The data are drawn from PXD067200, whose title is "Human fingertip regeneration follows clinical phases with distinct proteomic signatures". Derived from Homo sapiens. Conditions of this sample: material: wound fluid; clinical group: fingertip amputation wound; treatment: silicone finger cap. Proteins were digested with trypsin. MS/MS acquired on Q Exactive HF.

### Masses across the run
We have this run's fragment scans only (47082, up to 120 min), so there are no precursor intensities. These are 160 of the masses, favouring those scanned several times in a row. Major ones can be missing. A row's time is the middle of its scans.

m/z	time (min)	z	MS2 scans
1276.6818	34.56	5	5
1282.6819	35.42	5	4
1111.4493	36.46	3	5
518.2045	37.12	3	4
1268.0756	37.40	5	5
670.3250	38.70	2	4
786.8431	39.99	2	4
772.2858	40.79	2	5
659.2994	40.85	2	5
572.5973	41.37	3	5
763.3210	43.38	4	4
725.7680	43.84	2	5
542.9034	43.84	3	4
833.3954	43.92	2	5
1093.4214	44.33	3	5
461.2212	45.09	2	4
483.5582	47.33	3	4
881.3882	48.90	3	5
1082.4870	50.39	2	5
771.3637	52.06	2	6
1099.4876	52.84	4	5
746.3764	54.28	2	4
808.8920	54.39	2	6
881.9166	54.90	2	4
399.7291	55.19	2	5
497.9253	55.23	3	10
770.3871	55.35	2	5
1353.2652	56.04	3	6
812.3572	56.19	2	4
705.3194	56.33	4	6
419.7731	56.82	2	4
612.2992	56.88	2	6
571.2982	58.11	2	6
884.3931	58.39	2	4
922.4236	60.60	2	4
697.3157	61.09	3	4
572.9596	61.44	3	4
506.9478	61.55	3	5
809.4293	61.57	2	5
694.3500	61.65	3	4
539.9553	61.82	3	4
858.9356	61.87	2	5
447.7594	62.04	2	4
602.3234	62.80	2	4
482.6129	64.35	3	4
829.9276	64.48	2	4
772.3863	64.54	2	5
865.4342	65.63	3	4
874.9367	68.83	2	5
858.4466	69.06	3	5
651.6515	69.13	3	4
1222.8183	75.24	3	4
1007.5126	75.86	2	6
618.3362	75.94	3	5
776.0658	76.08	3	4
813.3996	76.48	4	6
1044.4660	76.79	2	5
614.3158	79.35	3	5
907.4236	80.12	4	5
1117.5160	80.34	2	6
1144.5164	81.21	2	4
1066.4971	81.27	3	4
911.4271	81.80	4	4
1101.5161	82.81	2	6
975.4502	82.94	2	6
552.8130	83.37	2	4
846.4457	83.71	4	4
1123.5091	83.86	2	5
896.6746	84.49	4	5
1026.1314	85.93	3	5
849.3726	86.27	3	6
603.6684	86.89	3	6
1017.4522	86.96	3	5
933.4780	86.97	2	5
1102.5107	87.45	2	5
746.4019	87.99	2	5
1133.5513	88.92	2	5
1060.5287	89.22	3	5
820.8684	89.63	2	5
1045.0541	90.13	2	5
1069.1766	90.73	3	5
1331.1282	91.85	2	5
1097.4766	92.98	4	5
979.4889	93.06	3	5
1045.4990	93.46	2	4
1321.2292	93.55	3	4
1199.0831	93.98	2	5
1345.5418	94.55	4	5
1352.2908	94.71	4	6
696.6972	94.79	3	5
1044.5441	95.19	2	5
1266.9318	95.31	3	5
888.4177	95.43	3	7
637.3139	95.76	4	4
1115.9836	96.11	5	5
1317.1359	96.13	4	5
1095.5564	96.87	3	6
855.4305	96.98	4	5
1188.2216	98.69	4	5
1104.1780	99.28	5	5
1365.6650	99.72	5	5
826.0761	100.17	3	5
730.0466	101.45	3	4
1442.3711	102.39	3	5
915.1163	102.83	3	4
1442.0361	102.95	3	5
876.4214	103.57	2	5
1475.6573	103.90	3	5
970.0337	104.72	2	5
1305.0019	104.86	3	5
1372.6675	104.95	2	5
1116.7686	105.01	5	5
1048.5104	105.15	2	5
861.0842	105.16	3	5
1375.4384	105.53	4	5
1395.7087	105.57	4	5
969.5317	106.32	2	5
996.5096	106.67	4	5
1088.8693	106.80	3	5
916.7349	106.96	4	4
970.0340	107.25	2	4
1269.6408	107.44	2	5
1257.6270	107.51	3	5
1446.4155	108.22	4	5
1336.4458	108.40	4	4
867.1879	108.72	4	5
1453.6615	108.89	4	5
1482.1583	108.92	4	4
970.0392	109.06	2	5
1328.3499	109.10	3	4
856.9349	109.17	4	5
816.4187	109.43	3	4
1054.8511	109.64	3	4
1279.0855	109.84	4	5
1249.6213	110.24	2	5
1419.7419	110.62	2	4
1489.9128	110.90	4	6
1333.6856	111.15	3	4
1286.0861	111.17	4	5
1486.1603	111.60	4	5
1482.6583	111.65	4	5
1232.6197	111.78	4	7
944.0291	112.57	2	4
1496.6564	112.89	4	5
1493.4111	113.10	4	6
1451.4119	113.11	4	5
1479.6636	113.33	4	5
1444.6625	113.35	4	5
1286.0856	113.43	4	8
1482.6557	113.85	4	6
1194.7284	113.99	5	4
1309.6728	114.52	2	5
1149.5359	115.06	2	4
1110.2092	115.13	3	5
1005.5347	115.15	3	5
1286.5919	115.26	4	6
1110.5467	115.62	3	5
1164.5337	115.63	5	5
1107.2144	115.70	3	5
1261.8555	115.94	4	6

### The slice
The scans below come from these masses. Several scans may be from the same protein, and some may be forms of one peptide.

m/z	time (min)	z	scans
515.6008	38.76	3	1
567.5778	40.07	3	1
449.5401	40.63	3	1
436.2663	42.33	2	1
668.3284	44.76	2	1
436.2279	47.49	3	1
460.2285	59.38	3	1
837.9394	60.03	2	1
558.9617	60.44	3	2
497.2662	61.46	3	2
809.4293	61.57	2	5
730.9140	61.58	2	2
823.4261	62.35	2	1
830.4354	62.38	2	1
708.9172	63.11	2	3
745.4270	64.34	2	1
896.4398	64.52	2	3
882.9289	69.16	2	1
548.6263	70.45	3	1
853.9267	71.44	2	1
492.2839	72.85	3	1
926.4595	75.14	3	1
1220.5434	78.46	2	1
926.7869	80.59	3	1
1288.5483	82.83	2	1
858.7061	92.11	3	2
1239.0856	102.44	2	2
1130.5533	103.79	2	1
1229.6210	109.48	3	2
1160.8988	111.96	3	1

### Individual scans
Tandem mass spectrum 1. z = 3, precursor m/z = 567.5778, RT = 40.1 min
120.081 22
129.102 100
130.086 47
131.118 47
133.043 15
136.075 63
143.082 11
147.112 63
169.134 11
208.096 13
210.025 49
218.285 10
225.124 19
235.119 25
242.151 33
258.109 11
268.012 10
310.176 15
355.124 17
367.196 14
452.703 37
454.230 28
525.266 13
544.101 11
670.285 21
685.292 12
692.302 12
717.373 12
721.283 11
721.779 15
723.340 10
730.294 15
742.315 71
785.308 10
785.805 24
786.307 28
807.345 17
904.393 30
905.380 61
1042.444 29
Matched peaks: y1+ at 147.112 | y2+ at 310.176 | y3+ at 367.196 | y4+ at 454.230 | y5+ at 525.266 | y6+ at 685.292 | y7+ at 742.315 | y8+ at 905.380 | y12++ at 730.294 | b2+ at 242.151 | y1-H2O+ at 129.102 | y1-NH3+ at 130.086 | y12-H2O++ at 721.283 | y12-NH3++ at 721.779 | y13-H2O++ at 785.308 | y13-NH3++ at 785.805 | b2-NH3+ at 225.124 | imm. C(cam) at 133.043 | imm. Y at 136.075 | y13-NH3++ isotope at 786.307
Likeliest peptide: IQENMRYGC[+57.0215]ASGYK and an aluminium ion in place of three protons (+23.958 Da), position not fixed by the fragments (90%)

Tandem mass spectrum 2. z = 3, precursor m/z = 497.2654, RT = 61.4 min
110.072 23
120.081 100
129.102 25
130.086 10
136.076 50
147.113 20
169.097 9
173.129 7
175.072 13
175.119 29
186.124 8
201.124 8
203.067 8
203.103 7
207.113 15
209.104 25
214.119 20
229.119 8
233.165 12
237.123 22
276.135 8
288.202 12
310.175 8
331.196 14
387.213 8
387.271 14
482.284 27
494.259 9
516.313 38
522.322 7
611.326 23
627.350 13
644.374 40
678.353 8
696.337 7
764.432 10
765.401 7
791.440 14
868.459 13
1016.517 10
Matched peaks: y1+ at 147.113 | y3+ at 331.196 | y4+ at 494.259 | y9+ at 1016.517 | b2+ at 214.119 | y1-H2O+ at 129.102 | y1-NH3+ at 130.086 | a2+ at 186.124 | imm. H at 110.072 | imm. F at 120.081 | imm. Y at 136.076
Likeliest peptide: VNFLASNIHYPSK (90%)
Likely interfering peptide: AHLDIAGSLEGHLR (3+), giving y1+ at 175.119 | b2+ at 209.104 | y2+ at 288.202 | y4+ at 482.284 | y5+ at 611.326 | b7+ at 678.353 | y8+ at 868.459

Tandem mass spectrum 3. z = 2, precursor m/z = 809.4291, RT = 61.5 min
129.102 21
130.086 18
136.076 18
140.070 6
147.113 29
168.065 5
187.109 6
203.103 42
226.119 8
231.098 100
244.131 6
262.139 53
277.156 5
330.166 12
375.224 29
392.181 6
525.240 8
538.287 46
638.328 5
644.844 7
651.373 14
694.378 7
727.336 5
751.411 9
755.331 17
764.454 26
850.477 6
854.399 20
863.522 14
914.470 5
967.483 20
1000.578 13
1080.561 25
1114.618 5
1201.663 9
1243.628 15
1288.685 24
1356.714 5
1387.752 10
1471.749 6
Matched peaks: y1+ at 147.113 | y2+ at 262.139 | y3+ at 375.224 | y4+ at 538.287 | y5+ at 651.373 | y6+ at 764.454 | y7+ at 863.522 | y8+ at 1000.578 | y9+ at 1114.618 | y10+ at 1201.663 | y11+ at 1288.685 | y11++ at 644.844 | y12+ at 1387.752 | y12++ at 694.378 | b2+ at 231.098 | b3+ at 330.166 | b7+ at 755.331 | b8+ at 854.399 | b9+ at 967.483 | b10+ at 1080.561 | b11+ at 1243.628 | b12+ at 1356.714 | b13+ at 1471.749 | y1-H2O+ at 129.102 | y1-NH3+ at 130.086 | y2-H2O+ at 244.131 | a2+ at 203.103 | a7+ at 727.336 | int VS at 187.109 | int IY at 277.156 | int YLD at 392.181 | imm. Y at 136.076
Likeliest peptide: TEVSSNHVLIYLDK (99%)

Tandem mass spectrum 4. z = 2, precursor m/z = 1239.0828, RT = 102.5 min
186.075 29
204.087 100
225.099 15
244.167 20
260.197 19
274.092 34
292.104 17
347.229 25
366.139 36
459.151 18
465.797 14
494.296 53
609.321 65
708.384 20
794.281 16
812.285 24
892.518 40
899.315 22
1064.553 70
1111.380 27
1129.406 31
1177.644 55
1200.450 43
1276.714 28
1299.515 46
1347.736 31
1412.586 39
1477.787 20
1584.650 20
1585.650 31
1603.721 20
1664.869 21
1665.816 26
Matched peaks: y7+ at 892.518 | y9+ at 1064.553 | y10+ at 1177.644 | y12+ at 1347.736 | b14+ at 1585.650
Likeliest peptide: EFGFLC[+57.0215]DC[+57.0215]TVAIGDVYFKAHK (60%) / something else (40%)

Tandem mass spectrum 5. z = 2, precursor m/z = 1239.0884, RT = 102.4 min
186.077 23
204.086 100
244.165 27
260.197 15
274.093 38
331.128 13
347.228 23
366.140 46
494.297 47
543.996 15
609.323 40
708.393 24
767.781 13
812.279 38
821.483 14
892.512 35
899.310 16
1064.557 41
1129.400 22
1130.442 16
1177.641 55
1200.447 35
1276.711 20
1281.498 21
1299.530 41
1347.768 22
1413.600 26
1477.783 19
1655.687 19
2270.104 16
Matched peaks: y7+ at 892.512 | y9+ at 1064.557 | y10+ at 1177.641 | y12+ at 1347.768 | b9+ at 1130.442 | b12+ at 1413.600
Likeliest peptide: EFGFLC[+57.0215]DC[+57.0215]TVAIGDVYFKAHK (60%) / something else (40%)

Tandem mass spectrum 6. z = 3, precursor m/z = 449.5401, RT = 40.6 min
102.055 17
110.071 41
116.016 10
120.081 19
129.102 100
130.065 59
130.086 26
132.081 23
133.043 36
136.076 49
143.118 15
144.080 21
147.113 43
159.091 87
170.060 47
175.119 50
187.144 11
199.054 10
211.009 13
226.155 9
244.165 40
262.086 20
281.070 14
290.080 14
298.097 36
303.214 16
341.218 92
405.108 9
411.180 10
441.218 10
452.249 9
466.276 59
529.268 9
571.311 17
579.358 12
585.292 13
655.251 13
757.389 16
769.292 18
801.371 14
Matched peaks: y1+ at 147.113 | y2+ at 244.165 | y3+ at 341.218 | y5+ at 571.311 | y6+ at 757.389 | y9++ at 529.268 | b2+ at 290.080 | b3+ at 405.108 | y1-H2O+ at 129.102 | y1-NH3+ at 130.086 | y2-H2O+ at 226.155 | y4-H2O+ at 452.249 | a1+ at 133.043 | a2+ at 262.086 | imm. E at 102.055 | imm. W at 159.091
Likeliest peptide: C[+57.0215]EDGKWTEPPK (99%)

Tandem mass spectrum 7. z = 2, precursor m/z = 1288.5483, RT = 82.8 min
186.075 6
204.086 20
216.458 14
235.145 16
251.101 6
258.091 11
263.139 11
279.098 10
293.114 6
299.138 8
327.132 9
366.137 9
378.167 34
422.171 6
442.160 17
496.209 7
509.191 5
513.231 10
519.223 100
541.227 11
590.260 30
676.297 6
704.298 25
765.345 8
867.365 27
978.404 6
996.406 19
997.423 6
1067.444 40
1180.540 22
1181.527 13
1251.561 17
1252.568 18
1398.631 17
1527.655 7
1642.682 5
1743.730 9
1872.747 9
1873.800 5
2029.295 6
Matched peaks: y3+ at 422.171 | y4+ at 519.223 | y5+ at 590.260 | y7+ at 867.365 | y8+ at 996.406 | y9+ at 1067.444 | y10+ at 1180.540 | y11+ at 1251.561 | y12+ at 1398.631 | y13+ at 1527.655 | y14+ at 1642.682 | y15+ at 1743.730 | b2+ at 263.139 | b3+ at 378.167 | b4+ at 541.227 | b5+ at 704.298 | y8-H2O+ at 978.404 | a2+ at 235.145 | a4+ at 513.231 | a5+ at 676.297 | int YD-CO at 251.101 | int PC[+57.0215] at 258.091 | int YD at 279.098 | int YE at 293.114 | int YY-CO at 299.138 | int YY at 327.132 | int YDY at 442.160 | int YETD at 509.191 | y11+ isotope at 1252.568
Likeliest peptide: VYDYYETDEFAIAEYNAPC[+57.0215]S[+27.9949]K (90%)

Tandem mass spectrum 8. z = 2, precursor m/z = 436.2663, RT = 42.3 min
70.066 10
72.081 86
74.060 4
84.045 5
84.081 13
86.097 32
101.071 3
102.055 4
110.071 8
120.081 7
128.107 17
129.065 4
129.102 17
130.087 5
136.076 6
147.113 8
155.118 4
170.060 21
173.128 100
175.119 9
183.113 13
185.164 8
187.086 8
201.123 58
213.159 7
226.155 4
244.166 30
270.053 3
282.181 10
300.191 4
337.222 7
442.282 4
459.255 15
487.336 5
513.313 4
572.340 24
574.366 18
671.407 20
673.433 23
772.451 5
Matched peaks: y1+ at 147.113 | y5+ at 572.340 | y6+ at 671.407 | b2+ at 201.123 | b3+ at 300.191 | y1-H2O+ at 129.102 | y1-NH3+ at 130.087 | b2-H2O+ at 183.113 | b3-H2O+ at 282.181 | a1+ at 74.060 | a2+ at 173.128 | int PK at 226.155 | imm. P at 70.066 | imm. V at 72.081 | imm. K-NH3 at 84.081
Likeliest peptide: TVVPKAQ[+0.9840]K (35%) / something else (65%)

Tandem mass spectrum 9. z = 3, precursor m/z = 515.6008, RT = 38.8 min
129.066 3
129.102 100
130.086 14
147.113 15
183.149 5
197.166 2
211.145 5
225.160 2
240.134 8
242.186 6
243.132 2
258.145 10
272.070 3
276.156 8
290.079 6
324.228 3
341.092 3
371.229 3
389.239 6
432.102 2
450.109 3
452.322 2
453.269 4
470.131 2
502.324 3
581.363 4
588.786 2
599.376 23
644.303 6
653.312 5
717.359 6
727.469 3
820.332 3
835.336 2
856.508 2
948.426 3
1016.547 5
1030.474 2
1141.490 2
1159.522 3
Matched peaks: y1+ at 147.113 | y2+ at 276.156 | b2+ at 242.186 | y1-H2O+ at 129.102 | y1-NH3+ at 130.086 | y2-H2O+ at 258.145 | b2-NH3+ at 225.160
Likeliest peptide: KLQARHM[+15.9949]QMQEK via the M+1 peak (50%) / KLQARHMQM[+15.9949]QEK via the M+1 peak (35%) / something else (15%)

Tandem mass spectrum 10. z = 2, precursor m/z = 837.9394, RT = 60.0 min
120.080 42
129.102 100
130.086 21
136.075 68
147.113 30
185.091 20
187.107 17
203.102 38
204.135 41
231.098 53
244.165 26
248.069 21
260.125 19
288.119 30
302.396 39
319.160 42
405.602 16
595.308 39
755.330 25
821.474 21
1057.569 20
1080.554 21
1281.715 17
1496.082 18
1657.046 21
Matched peaks: y1+ at 147.113 | y2+ at 319.160 | y4+ at 595.308 | y6+ at 821.474 | b2+ at 231.098 | b7+ at 755.330 | y1-H2O+ at 129.102 | y1-NH3+ at 130.086 | a2+ at 203.102 | int VS at 187.107 | imm. Y at 136.075
Likeliest peptide: TEVSSNHVLIYLD[+57.0215]K (40%) / something else (60%)

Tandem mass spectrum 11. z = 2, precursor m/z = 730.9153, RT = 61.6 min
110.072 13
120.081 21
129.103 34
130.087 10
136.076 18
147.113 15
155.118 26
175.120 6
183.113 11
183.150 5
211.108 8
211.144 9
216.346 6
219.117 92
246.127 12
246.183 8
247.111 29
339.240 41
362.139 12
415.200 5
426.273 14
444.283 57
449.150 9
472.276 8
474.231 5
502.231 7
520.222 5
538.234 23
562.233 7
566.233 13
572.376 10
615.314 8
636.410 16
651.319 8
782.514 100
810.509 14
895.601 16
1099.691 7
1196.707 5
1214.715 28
Matched peaks: y1+ at 147.113 | y2+ at 246.183 | y4+ at 444.283 | y5+ at 572.376 | y7+ at 782.514 | y8+ at 895.601 | y10+ at 1099.691 | y11+ at 1214.715 | b2+ at 247.111 | b3+ at 362.139 | b5+ at 566.233 | y1-H2O+ at 129.103 | y1-NH3+ at 130.087 | y4-H2O+ at 426.273 | y11-H2O+ at 1196.707 | b2-CH4SO+ at 183.113 | b5-CH4SO+ at 502.231 | b6-CH4SO+ at 615.314 | a2+ at 219.117 | a5+ at 538.234 | int IP-CO at 183.150 | int IP at 211.144 | int PLK at 339.240 | int PLKPTV at 636.410 | imm. F at 120.081
Likeliest peptide: M[+15.9949]VS[+27.9949]GFIPLKPTVK (90%)

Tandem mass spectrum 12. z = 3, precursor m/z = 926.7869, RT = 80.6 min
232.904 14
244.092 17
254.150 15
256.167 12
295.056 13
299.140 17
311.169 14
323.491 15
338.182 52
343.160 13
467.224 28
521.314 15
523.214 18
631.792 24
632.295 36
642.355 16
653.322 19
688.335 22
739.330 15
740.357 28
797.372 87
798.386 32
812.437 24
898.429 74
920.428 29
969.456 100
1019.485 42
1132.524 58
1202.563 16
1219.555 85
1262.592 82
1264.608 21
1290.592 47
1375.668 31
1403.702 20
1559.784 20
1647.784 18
Matched peaks: y2+ at 338.182 | y3+ at 467.224 | y5+ at 653.322 | y6+ at 740.357 | y7+ at 797.372 | y8+ at 898.429 | y9+ at 969.456 | y10+ at 1132.524 | y11+ at 1219.555 | y12+ at 1290.592 | b9+ at 920.428 | b10+ at 1019.485 | b13+ at 1262.592 | b13++ at 631.792 | b14+ at 1375.668 | b14++ at 688.335 | b16+ at 1559.784 | int N[+0.9840]GA at 244.092 | int N[+0.9840]GAV at 343.160 | b13++ isotope at 632.295
Likeliest peptide: HPPVVM[+15.9949]N[+0.9840]GAVADGILASYATGSSVEYR (80%) / something else (20%)

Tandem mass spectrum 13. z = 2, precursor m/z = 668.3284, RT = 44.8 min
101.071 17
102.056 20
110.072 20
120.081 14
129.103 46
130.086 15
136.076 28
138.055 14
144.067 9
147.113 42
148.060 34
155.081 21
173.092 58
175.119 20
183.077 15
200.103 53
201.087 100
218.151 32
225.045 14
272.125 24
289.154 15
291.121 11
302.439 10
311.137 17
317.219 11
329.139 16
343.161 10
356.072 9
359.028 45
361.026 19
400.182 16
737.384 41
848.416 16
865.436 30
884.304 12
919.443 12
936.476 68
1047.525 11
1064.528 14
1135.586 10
Matched peaks: y1+ at 147.113 | y2+ at 218.151 | y3+ at 317.219 | y7+ at 737.384 | y8+ at 865.436 | y9+ at 936.476 | y10+ at 1064.528 | y11+ at 1135.586 | b2+ at 201.087 | b3+ at 272.125 | b4+ at 400.182 | y1-H2O+ at 129.103 | y1-NH3+ at 130.086 | y8-NH3+ at 848.416 | y9-NH3+ at 919.443 | y10-NH3+ at 1047.525 | b2-H2O+ at 183.077 | a2+ at 173.092 | int AQ at 200.103 | imm. Q at 101.071 | imm. E at 102.056 | imm. Y at 136.076
Likeliest peptide: AEAQAQYS[+27.9949]AAVAK (85%) / something else (15%)

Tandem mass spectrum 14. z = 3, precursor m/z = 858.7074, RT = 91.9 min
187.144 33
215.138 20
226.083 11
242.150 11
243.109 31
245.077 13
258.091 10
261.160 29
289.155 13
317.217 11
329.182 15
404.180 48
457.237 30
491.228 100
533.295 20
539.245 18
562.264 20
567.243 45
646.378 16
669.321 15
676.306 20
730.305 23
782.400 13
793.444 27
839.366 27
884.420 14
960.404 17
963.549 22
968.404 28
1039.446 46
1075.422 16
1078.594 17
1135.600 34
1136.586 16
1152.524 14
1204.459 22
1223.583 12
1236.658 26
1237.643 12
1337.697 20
Matched peaks: y4+ at 491.228 | y5+ at 562.264 | y6+ at 676.306 | y7+ at 839.366 | y8+ at 968.404 | y9+ at 1039.446 | y10+ at 1152.524 | y11+ at 1223.583 | b2+ at 289.155 | b3+ at 404.180 | b4+ at 567.243 | b5+ at 730.305 | b7+ at 960.404 | b8+ at 1075.422 | b9+ at 1204.459 | a2+ at 261.160 | a4+ at 539.245 | int DE at 245.077 | int PC[+57.0215] at 258.091
Likeliest peptide: [+26.0157]-VYDYYETDEFAIAEYNAPC[+57.0215]SK (90%)

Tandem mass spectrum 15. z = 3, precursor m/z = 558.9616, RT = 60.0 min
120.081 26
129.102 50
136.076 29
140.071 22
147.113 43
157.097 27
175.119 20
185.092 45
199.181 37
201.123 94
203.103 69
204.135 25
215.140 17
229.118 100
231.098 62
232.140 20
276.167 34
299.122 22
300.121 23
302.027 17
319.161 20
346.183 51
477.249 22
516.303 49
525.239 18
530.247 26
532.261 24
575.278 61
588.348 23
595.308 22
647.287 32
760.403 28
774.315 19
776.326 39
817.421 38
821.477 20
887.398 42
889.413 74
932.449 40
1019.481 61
Matched peaks: y1+ at 147.113 | y2+ at 319.161 | y4+ at 595.308 | y6+ at 821.477 | b2+ at 231.098 | y1-H2O+ at 129.102 | y5-NH3++ at 346.183 | a2+ at 203.103 | imm. Y at 136.076
Likeliest peptide: TEVSSNHVLIYLD[+57.0215]K (40%) / something else (60%)

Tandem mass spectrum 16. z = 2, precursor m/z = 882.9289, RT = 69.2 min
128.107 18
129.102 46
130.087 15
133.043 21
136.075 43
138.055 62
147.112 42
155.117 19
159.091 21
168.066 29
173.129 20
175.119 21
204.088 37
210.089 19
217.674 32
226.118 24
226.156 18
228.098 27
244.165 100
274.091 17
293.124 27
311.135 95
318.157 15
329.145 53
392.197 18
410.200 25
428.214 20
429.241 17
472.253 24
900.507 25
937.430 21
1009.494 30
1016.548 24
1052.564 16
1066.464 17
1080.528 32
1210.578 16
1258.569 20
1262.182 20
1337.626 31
Matched peaks: y1+ at 147.112 | y2+ at 244.165 | y8+ at 1009.494 | y9+ at 1080.528 | y11+ at 1337.626 | b2+ at 228.098 | b3+ at 329.145 | b4+ at 428.214 | y1-H2O+ at 129.102 | y1-NH3+ at 130.087 | y2-H2O+ at 226.156 | b2-H2O+ at 210.089 | b3-H2O+ at 311.135 | b4-H2O+ at 410.200
Likeliest peptide: [+42.0106]-ANTVQEATFQM[+15.9949]ELPK (90%)

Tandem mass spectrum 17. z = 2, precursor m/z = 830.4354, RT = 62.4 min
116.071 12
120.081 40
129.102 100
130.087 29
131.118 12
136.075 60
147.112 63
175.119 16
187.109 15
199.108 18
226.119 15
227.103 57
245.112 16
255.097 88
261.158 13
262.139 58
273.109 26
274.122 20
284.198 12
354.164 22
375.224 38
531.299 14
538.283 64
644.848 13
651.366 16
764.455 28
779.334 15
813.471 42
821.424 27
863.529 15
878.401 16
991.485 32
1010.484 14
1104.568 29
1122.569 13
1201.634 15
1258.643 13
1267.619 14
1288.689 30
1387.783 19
Compared with scan 3, the neutral mass is about 42.01 Da heavier. Shared peaks include scan 3's y2+, y3+, y4+, y5+, y6+, y7+, y11+ and y11++. Moved by the same mass: scan 3's b2+ to 273.109, b10+ to 1122.569.
Matched peaks: y1+ at 147.112 | y2+ at 262.139 | y3+ at 375.224 | y4+ at 538.283 | y5+ at 651.366 | y6+ at 764.455 | y7+ at 863.529 | y10+ at 1201.634 | y11+ at 1288.689 | y11++ at 644.848 | y12+ at 1387.783 | b2+ at 273.109 | b10+ at 1122.569 | y1-H2O+ at 129.102 | y1-NH3+ at 130.087 | b2-H2O+ at 255.097 | b3-H2O+ at 354.164 | b7-H2O+ at 779.334 | b8-H2O+ at 878.401 | b9-H2O+ at 991.485 | b10-H2O+ at 1104.568 | b11-H2O+ at 1267.619 | a1+ at 116.071 | a2+ at 245.112 | p-H2O++ at 821.424 | int VS at 187.109 | imm. Y at 136.075
Likeliest peptide: [+42.0106]-TEVSSNHVLIYLDK (90%)

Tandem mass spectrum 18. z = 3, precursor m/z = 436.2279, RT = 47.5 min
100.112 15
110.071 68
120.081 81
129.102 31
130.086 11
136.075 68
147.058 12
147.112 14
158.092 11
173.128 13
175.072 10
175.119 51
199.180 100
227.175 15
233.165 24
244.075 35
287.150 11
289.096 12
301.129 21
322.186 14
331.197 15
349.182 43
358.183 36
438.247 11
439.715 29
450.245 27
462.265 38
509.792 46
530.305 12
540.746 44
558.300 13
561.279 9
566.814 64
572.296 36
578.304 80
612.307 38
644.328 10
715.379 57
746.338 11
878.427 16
Matched peaks: y1+ at 175.119 | y3+ at 349.182 | y4+ at 462.265 | y9++ at 509.792 | y10++ at 566.814 | b2+ at 289.096 | b6+ at 746.338 | y1-NH3+ at 158.092 | y10-NH3++ at 558.300 | a1+ at 147.058 | imm. F at 120.081
Likeliest peptide: [+43.0058]-MNFRPGVLSSR (80%) / something else (20%)

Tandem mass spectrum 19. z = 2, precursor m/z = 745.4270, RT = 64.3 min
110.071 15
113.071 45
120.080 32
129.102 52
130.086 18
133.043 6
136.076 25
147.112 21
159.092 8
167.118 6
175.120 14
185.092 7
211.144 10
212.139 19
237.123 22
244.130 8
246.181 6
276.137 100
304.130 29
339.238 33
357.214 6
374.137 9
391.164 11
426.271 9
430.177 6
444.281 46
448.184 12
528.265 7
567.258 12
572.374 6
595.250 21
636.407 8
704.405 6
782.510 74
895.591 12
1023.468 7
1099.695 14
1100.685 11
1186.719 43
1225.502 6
Relative to scan 11, this peptide measures about 29.02 Da heavier. The peaks in common include scan 11's y1+, y2+, y4+, y5+, y7+, y8+ and y10+. Moved by the same mass: scan 11's b3+ to 391.164, b5+ to 595.250.
Matched peaks: y1+ at 147.112 | y2+ at 246.181 | y4+ at 444.281 | y5+ at 572.374 | y7+ at 782.510 | y8+ at 895.591 | y10+ at 1099.695 | y11+ at 1186.719 | b2+ at 304.130 | b3+ at 391.164 | b4+ at 448.184 | b5+ at 595.250 | y1-H2O+ at 129.102 | y1-NH3+ at 130.086 | y4-H2O+ at 426.271 | b4-H2O+ at 430.177 | a2+ at 276.137 | a5+ at 567.258 | int IP at 211.144 | int VSG at 244.130 | int PLK at 339.238 | int PLKPTV at 636.407 | imm. F at 120.080
Likeliest peptide: [+57.0215]-M[+15.9949]VSGFIPLKPTVK (75%) / something else (25%)

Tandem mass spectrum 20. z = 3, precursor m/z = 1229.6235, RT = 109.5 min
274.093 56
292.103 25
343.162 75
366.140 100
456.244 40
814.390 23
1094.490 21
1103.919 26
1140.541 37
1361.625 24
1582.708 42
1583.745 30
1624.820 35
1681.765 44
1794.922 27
Matched peaks: y9+ at 1140.541 | y13+ at 1582.708 | y14+ at 1681.765 | b3+ at 343.162 | b4+ at 456.244
Likeliest peptide: NLDILEGAITSAADQGAHIIVTPEDAIYGWNFNR via the M+2 peak (60%) / something else (40%)

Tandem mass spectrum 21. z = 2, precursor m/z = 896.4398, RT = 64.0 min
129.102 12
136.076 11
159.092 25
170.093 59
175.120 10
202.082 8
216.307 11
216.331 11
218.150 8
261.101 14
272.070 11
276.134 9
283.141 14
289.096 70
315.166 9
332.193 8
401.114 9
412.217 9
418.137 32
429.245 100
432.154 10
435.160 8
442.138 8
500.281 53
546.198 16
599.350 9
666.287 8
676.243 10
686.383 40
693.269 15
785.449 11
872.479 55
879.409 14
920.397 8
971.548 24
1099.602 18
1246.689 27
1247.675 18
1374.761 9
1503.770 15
Matched peaks: y2+ at 218.150 | y3+ at 332.193 | y4+ at 429.245 | y5+ at 500.281 | y6+ at 599.350 | y7+ at 686.383 | y8+ at 785.449 | y9+ at 872.479 | y10+ at 971.548 | y11+ at 1099.602 | y12+ at 1246.689 | y13+ at 1374.761 | y14+ at 1503.770 | b2+ at 289.096 | b3+ at 418.137 | b4+ at 546.198 | b5+ at 693.269 | b7+ at 920.397 | y1-H2O+ at 129.102 | y3-NH3+ at 315.166 | y4-NH3+ at 412.217 | b2-NH3+ at 272.070 | b3-NH3+ at 401.114 | b5-NH3+ at 676.243 | a2+ at 261.101 | int QF at 276.134 | int APN at 283.141
Likeliest peptide: [+43.0058]-NMEQFQVSVSVAPNAK (55%) / something else (45%)

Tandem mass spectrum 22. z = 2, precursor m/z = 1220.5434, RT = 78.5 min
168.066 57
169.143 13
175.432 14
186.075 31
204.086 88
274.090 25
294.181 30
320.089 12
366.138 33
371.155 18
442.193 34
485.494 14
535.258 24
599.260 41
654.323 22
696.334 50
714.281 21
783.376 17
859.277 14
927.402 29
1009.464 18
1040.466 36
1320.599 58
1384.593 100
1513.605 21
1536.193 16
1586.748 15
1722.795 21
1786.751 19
Matched peaks: y4+ at 599.260 | y5+ at 714.281 | y7+ at 927.402 | y11+ at 1384.593 | y14+ at 1786.751 | y17++ at 1040.466 | b6+ at 654.323 | y4-CH4SO+ at 535.258 | y11-CH4SO+ at 1320.599 | int PPV at 294.181 | int PPVC[+57.0215]LE at 696.334
Likeliest peptide: WSSPPVC[+57.0215]LEPC[+57.0215]TVNVDYM[+15.9949]NR (90%)

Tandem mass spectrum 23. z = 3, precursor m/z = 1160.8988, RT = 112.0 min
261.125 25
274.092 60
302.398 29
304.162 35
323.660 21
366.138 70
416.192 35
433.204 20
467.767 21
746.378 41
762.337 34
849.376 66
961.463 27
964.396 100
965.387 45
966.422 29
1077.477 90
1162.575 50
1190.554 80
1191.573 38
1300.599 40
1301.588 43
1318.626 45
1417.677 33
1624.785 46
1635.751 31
Matched peaks: y2+ at 304.162 | y3+ at 433.204 | y6+ at 762.337 | y7+ at 849.376 | y8+ at 964.396 | y9+ at 1077.477 | y10+ at 1190.554 | y11+ at 1318.626 | y12+ at 1417.677 | y14+ at 1635.751 | b8+ at 746.378 | y11-H2O+ at 1300.599 | y11-NH3+ at 1301.588 | b5-H2O+ at 416.192 | int LM[+15.9949] at 261.125
Likeliest peptide: SFAAGIQALGGTNINDAMLM[+15.9949]AVQLLDSSNQEER (85%) / SFAAGIQALGGTNINDAM[+15.9949]LMAVQLLDSSNQEER (5%)

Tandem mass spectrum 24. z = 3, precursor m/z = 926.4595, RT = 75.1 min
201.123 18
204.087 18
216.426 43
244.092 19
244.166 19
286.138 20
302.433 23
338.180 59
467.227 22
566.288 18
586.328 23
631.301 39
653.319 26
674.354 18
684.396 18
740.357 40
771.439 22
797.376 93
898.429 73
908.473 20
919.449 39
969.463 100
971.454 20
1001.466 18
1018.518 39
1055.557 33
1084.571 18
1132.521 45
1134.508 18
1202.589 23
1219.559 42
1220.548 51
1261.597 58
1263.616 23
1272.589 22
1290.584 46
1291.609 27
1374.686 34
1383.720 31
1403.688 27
Matched peaks: y2+ at 338.180 | y3+ at 467.227 | y4+ at 566.288 | y5+ at 653.319 | y6+ at 740.357 | y7+ at 797.376 | y8+ at 898.429 | y9+ at 969.463 | y10+ at 1132.521 | y11+ at 1219.559 | y12+ at 1290.584 | y13+ at 1403.688 | b9+ at 919.449 | b10+ at 1018.518 | b13+ at 1261.597 | b13++ at 631.301 | b14+ at 1374.686 | y12-H2O+ at 1272.589 | y25-NH3++ at 1263.616 | int ADG at 244.092 | int VAD at 286.138
Likeliest peptide: HPPVVM[+15.9949]NGAVADGILASYATGSSVEYR (99%)

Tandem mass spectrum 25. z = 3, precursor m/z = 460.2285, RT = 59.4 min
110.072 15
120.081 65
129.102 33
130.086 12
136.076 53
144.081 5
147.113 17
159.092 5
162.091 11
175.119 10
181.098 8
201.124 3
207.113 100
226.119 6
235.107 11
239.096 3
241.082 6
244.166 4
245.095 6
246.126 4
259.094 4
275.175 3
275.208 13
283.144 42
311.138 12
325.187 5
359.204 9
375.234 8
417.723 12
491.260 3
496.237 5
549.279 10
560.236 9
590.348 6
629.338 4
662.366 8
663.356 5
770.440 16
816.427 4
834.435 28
Matched peaks: y1+ at 147.113 | y2+ at 275.208 | y5+ at 590.348 | y7+ at 834.435 | y7++ at 417.723 | y8++ at 491.260 | b2+ at 235.107 | y1-H2O+ at 129.102 | y1-NH3+ at 130.086 | y7-CH4SO+ at 770.440 | y7-H2O+ at 816.427 | a2+ at 207.113 | int SI at 201.124 | int PM[+15.9949] at 245.095 | int FY-CO at 283.144 | int FY at 311.138 | int PM[+15.9949]SID at 560.236 | imm. F at 120.081 | imm. Y at 136.076
Likeliest peptide: SFYFPM[+15.9949]SIDKK (99%)

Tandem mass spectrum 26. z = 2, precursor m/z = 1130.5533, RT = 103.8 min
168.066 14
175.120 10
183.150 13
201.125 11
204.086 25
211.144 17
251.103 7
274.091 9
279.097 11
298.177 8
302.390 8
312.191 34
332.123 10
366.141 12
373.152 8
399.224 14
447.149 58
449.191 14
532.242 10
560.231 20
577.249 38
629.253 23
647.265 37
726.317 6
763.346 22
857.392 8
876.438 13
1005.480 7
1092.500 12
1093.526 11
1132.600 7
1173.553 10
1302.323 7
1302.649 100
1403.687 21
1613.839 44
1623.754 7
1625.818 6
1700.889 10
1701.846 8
Matched peaks: y1+ at 175.120 | y3+ at 449.191 | y4+ at 577.249 | y6+ at 763.346 | y7+ at 876.438 | y8+ at 1005.480 | y9+ at 1092.500 | y11+ at 1302.649 | y12+ at 1403.687 | y14+ at 1613.839 | y15+ at 1700.889 | b3+ at 332.123 | b4+ at 447.149 | b5+ at 560.231 | b6+ at 647.265 | b8+ at 857.392 | b6-H2O+ at 629.253 | b7-H2O+ at 726.317 | a5+ at 532.242 | int PL-CO at 183.150 | int PL at 211.144 | int YD-CO at 251.103 | int YD at 279.097 | int LSP at 298.177 | int PLT at 312.191 | int SPLT at 399.224
Likeliest peptide: [-17.0265]-QGYDLSPLTPLSELSVQC[+57.0215]NR (99%)

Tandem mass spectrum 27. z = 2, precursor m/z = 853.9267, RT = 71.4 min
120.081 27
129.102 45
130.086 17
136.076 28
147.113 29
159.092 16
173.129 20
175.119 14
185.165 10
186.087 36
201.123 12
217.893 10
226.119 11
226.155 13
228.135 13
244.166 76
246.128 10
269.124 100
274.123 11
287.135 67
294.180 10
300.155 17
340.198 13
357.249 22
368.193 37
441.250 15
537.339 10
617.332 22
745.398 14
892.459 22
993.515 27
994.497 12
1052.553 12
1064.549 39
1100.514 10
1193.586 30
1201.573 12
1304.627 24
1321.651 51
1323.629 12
Matched peaks: y1+ at 147.113 | y2+ at 244.166 | y3+ at 357.249 | y5+ at 617.332 | y6+ at 745.398 | y7+ at 892.459 | y8+ at 993.515 | y9+ at 1064.549 | y10+ at 1193.586 | y11+ at 1321.651 | b2+ at 186.087 | b3+ at 287.135 | y1-H2O+ at 129.102 | y1-NH3+ at 130.086 | y2-H2O+ at 226.155 | y11-NH3+ at 1304.627 | b3-H2O+ at 269.124 | b4-H2O+ at 368.193 | int TV-CO at 173.129 | int TV at 201.123 | int VQ at 228.135 | imm. F at 120.081
Likeliest peptide: ANTVQEATFQMELPK (99%)

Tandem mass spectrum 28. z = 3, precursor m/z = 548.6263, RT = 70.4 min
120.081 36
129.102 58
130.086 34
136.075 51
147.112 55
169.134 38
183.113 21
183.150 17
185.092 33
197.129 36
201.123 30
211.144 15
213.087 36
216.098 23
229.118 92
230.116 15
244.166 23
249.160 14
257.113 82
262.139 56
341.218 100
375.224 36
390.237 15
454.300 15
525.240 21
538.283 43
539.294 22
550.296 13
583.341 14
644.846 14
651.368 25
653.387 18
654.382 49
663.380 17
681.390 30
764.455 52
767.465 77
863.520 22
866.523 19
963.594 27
Against scan 3, the neutral mass is about 26.01 Da heavier. The peaks in common include that scan's y1+, y2+, y3+, y4+, y5+, y6+, y7+ and y11++. Moved by the same mass: that scan's b2+ to 257.113.
Matched peaks: y1+ at 147.112 | y2+ at 262.139 | y3+ at 375.224 | y4+ at 538.283 | y5+ at 651.368 | y6+ at 764.455 | y7+ at 863.520 | y11++ at 644.846 | b2+ at 257.113 | y1-H2O+ at 129.102 | y1-NH3+ at 130.086 | a2+ at 229.118 | int LIY at 390.237 | imm. Y at 136.075
Likeliest peptide: [+26.0157]-TEVSSNHVLIYLDK (85%) / something else (15%)

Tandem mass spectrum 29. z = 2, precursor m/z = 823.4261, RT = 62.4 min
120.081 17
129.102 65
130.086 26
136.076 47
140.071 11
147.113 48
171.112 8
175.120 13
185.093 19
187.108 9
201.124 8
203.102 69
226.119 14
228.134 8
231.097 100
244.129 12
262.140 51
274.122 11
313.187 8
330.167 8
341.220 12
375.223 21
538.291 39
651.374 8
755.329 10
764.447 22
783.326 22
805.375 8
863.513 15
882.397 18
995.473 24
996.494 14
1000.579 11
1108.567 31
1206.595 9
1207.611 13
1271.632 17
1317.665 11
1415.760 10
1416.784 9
Matched peaks: y1+ at 147.113 | y2+ at 262.140 | y3+ at 375.223 | y4+ at 538.291 | y5+ at 651.374 | y6+ at 764.447 | y7+ at 863.513 | y8+ at 1000.579 | y12+ at 1415.760 | b2+ at 231.097 | b3+ at 330.167 | b7+ at 783.326 | b8+ at 882.397 | b9+ at 995.473 | b10+ at 1108.567 | b11+ at 1271.632 | y1-H2O+ at 129.102 | y1-NH3+ at 130.086 | y2-H2O+ at 244.129 | a2+ at 203.102 | a7+ at 755.329 | int VS at 187.108 | imm. Y at 136.076
Likeliest peptide: TEVSS[+27.9949]NHVLIYLDK (50%) / TEVS[+27.9949]SNHVLIYLDK (40%)

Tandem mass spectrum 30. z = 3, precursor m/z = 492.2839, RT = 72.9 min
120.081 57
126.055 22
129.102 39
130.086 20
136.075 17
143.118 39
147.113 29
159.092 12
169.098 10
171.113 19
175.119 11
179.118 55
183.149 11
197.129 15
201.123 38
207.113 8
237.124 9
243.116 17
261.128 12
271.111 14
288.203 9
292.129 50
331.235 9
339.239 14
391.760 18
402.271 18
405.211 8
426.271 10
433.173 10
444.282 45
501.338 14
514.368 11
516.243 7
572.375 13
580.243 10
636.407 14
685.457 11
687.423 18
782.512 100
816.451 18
Against scan 11, the neutral mass is about 14.01 Da heavier. The peaks in common include scan 11's y1+, y4+, y5+ and y7+. Moved by the same mass: scan 11's b5+ to 580.243.
Matched peaks: y1+ at 147.113 | y4+ at 444.282 | y5+ at 572.375 | y6+ at 685.457 | y7+ at 782.512 | y7++ at 391.760 | b4+ at 433.173 | b5+ at 580.243 | y1-H2O+ at 129.102 | y1-NH3+ at 130.086 | y4-H2O+ at 426.271 | b2-H2O+ at 271.111 | b5-CH4SO+ at 516.243 | a2+ at 261.128 | int TV at 201.123 | int SGF at 292.129 | int PLK at 339.239 | int SGFI at 405.211 | int PLKPTV at 636.407 | imm. F at 120.081
Likeliest peptide: [+42.0106]-M[+15.9949]VSGFIPLKPTVK (85%) / something else (15%)

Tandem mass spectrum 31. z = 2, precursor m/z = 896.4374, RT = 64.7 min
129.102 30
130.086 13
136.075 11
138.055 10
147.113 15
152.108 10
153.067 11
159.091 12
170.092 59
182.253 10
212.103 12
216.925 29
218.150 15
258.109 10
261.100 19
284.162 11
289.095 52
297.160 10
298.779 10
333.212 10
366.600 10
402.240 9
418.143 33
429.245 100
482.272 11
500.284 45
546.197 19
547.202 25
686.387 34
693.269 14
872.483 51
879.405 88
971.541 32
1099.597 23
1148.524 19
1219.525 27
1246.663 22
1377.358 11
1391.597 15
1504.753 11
Matched peaks: y1+ at 147.113 | y2+ at 218.150 | y4+ at 429.245 | y5+ at 500.284 | y7+ at 686.387 | y9+ at 872.483 | y10+ at 971.541 | y11+ at 1099.597 | y12+ at 1246.663 | b2+ at 289.095 | b3+ at 418.143 | b4+ at 546.197 | b5+ at 693.269 | y1-H2O+ at 129.102 | y1-NH3+ at 130.086 | a2+ at 261.100 | int PN at 212.103 | int EQ at 258.109
Likeliest peptide: [+43.0058]-NMEQFQVSVSVAPNAK (85%) / something else (15%)

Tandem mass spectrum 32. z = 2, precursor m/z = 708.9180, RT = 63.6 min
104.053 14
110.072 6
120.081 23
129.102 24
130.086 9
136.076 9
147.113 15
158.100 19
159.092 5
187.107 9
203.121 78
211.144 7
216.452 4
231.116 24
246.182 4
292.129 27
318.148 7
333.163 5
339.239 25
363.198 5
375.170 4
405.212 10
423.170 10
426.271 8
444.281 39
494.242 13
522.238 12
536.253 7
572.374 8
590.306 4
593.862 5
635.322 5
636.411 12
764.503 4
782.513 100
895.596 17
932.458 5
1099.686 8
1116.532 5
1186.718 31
Against scan 11, this peptide measures about 43.99 Da lighter. Recurring here: scan 11's y1+, y2+, y4+, y5+, y7+, y8+ and y10+. Shifted by that mass: scan 11's b3+ to 318.148, b5+ to 522.238.
Matched peaks: y1+ at 147.113 | y2+ at 246.182 | y4+ at 444.281 | y5+ at 572.374 | y7+ at 782.513 | y8+ at 895.596 | y10+ at 1099.686 | y11+ at 1186.718 | y11++ at 593.862 | b2+ at 231.116 | b3+ at 318.148 | b4+ at 375.170 | b5+ at 522.238 | b6+ at 635.322 | y1-H2O+ at 129.102 | y1-NH3+ at 130.086 | y4-H2O+ at 426.271 | y7-H2O+ at 764.503 | a2+ at 203.121 | a5+ at 494.242 | int VS at 187.107 | int IP at 211.144 | int SGF at 292.129 | int PLK at 339.239 | int SGFI at 405.212 | int PLKPTV at 636.411 | imm. M at 104.053 | imm. F at 120.081
Likeliest peptide: MVSGFIPLKPTVK (99%)

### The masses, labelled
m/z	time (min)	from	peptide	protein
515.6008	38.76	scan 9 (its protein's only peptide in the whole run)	KLQARHM[+15.9949]QMQEK via the M+1 peak (site uncertain)	SPTBN5 (rests on one peptide)
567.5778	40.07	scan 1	IQENMRYGC[+57.0215]ASGYK with an aluminium ion in place of three protons (+23.958 Da) (unlocalised)	F13B
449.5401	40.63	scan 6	C[+57.0215]EDGKWTEPPK	F13B
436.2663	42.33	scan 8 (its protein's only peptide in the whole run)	TVVPKAQ[+0.9840]K (only a guess)	EPB41, if the peptide is right (rests on one peptide)
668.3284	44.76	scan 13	AEAQAQYS[+27.9949]AAVAK	ITIH4
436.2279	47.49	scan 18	[+43.0058]-MNFRPGVLSSR (uncertain)	ITIH4, if the peptide is right
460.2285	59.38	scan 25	SFYFPM[+15.9949]SIDKK	F13B
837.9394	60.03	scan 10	TEVSSNHVLIYLD[+57.0215]K (only a guess)	A2M, if the peptide is right
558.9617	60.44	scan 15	TEVSSNHVLIYLD[+57.0215]K (only a guess)	A2M, if the peptide is right
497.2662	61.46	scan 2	VNFLASNIHYPSK	VNN1
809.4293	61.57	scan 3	TEVSSNHVLIYLDK	A2M
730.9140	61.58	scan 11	M[+15.9949]VS[+27.9949]GFIPLKPTVK	A2M (or a close relative)
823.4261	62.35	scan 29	TEVSS[+27.9949]NHVLIYLDK (site uncertain)	A2M
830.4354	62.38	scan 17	[+42.0106]-TEVSSNHVLIYLDK	A2M
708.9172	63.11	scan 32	MVSGFIPLKPTVK	A2M (or a close relative)
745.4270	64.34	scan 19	[+57.0215]-M[+15.9949]VSGFIPLKPTVK (uncertain)	A2M (or a close relative), if the peptide is right
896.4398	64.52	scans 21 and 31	[+43.0058]-NMEQFQVSVSVAPNAK	ITIH4
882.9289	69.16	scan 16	[+42.0106]-ANTVQEATFQM[+15.9949]ELPK	ITIH4
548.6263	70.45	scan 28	[+26.0157]-TEVSSNHVLIYLDK	A2M
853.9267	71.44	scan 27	ANTVQEATFQMELPK	ITIH4
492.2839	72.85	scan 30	[+42.0106]-M[+15.9949]VSGFIPLKPTVK	A2M (or a close relative)
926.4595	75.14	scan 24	HPPVVM[+15.9949]NGAVADGILASYATGSSVEYR	F13B
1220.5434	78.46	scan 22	WSSPPVC[+57.0215]LEPC[+57.0215]TVNVDYM[+15.9949]NR	F13B
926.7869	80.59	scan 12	HPPVVM[+15.9949]N[+0.9840]GAVADGILASYATGSSVEYR (uncertain)	F13B, if the peptide is right
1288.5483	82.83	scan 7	VYDYYETDEFAIAEYNAPC[+57.0215]S[+27.9949]K	A2M
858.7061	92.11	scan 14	[+26.0157]-VYDYYETDEFAIAEYNAPC[+57.0215]SK	A2M
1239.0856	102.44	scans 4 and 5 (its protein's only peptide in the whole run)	EFGFLC[+57.0215]DC[+57.0215]TVAIGDVYFKAHK (uncertain)	ZBTB2, if the peptide is right (rests on one peptide)
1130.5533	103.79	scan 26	[-17.0265]-QGYDLSPLTPLSELSVQC[+57.0215]NR	F13B
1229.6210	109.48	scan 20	NLDILEGAITSAADQGAHIIVTPEDAIYGWNFNR via the M+2 peak (uncertain)	VNN1, if the peptide is right
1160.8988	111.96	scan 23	SFAAGIQALGGTNINDAMLM[+15.9949]AVQLLDSSNQEER (site uncertain)	ITIH4

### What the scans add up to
- Scans 1, 6, 22, 24, 25 and 26: 6 peptides of Coagulation factor XIII B chain (F13B, P05160). These scans cover residues 44-54, 110-123, 316-326, 398-424, 444-463 and 488-507 of its 661 residues. Scan 12 may belong here too.
- Scans 3, 7, 11, 14, 17, 28, 29, 30 and 32: 3 peptides of Alpha-2-macroglobulin (A2M, P01023). These scans cover residues 1385-1397, 1408-1421 and 1449-1469 of its 1474 residues. 1 of the peptides could also come from a close relative. Scans 10, 15 and 19 may belong here too.
- Scans 13, 16, 23, 27 and 31: 4 peptides of Inter-alpha-trypsin inhibitor heavy chain H4 (ITIH4, Q14624). These scans cover residues 61-75, 99-111, 124-139 and 339-371 of its 930 residues. Scans 18 and 21 may belong here too.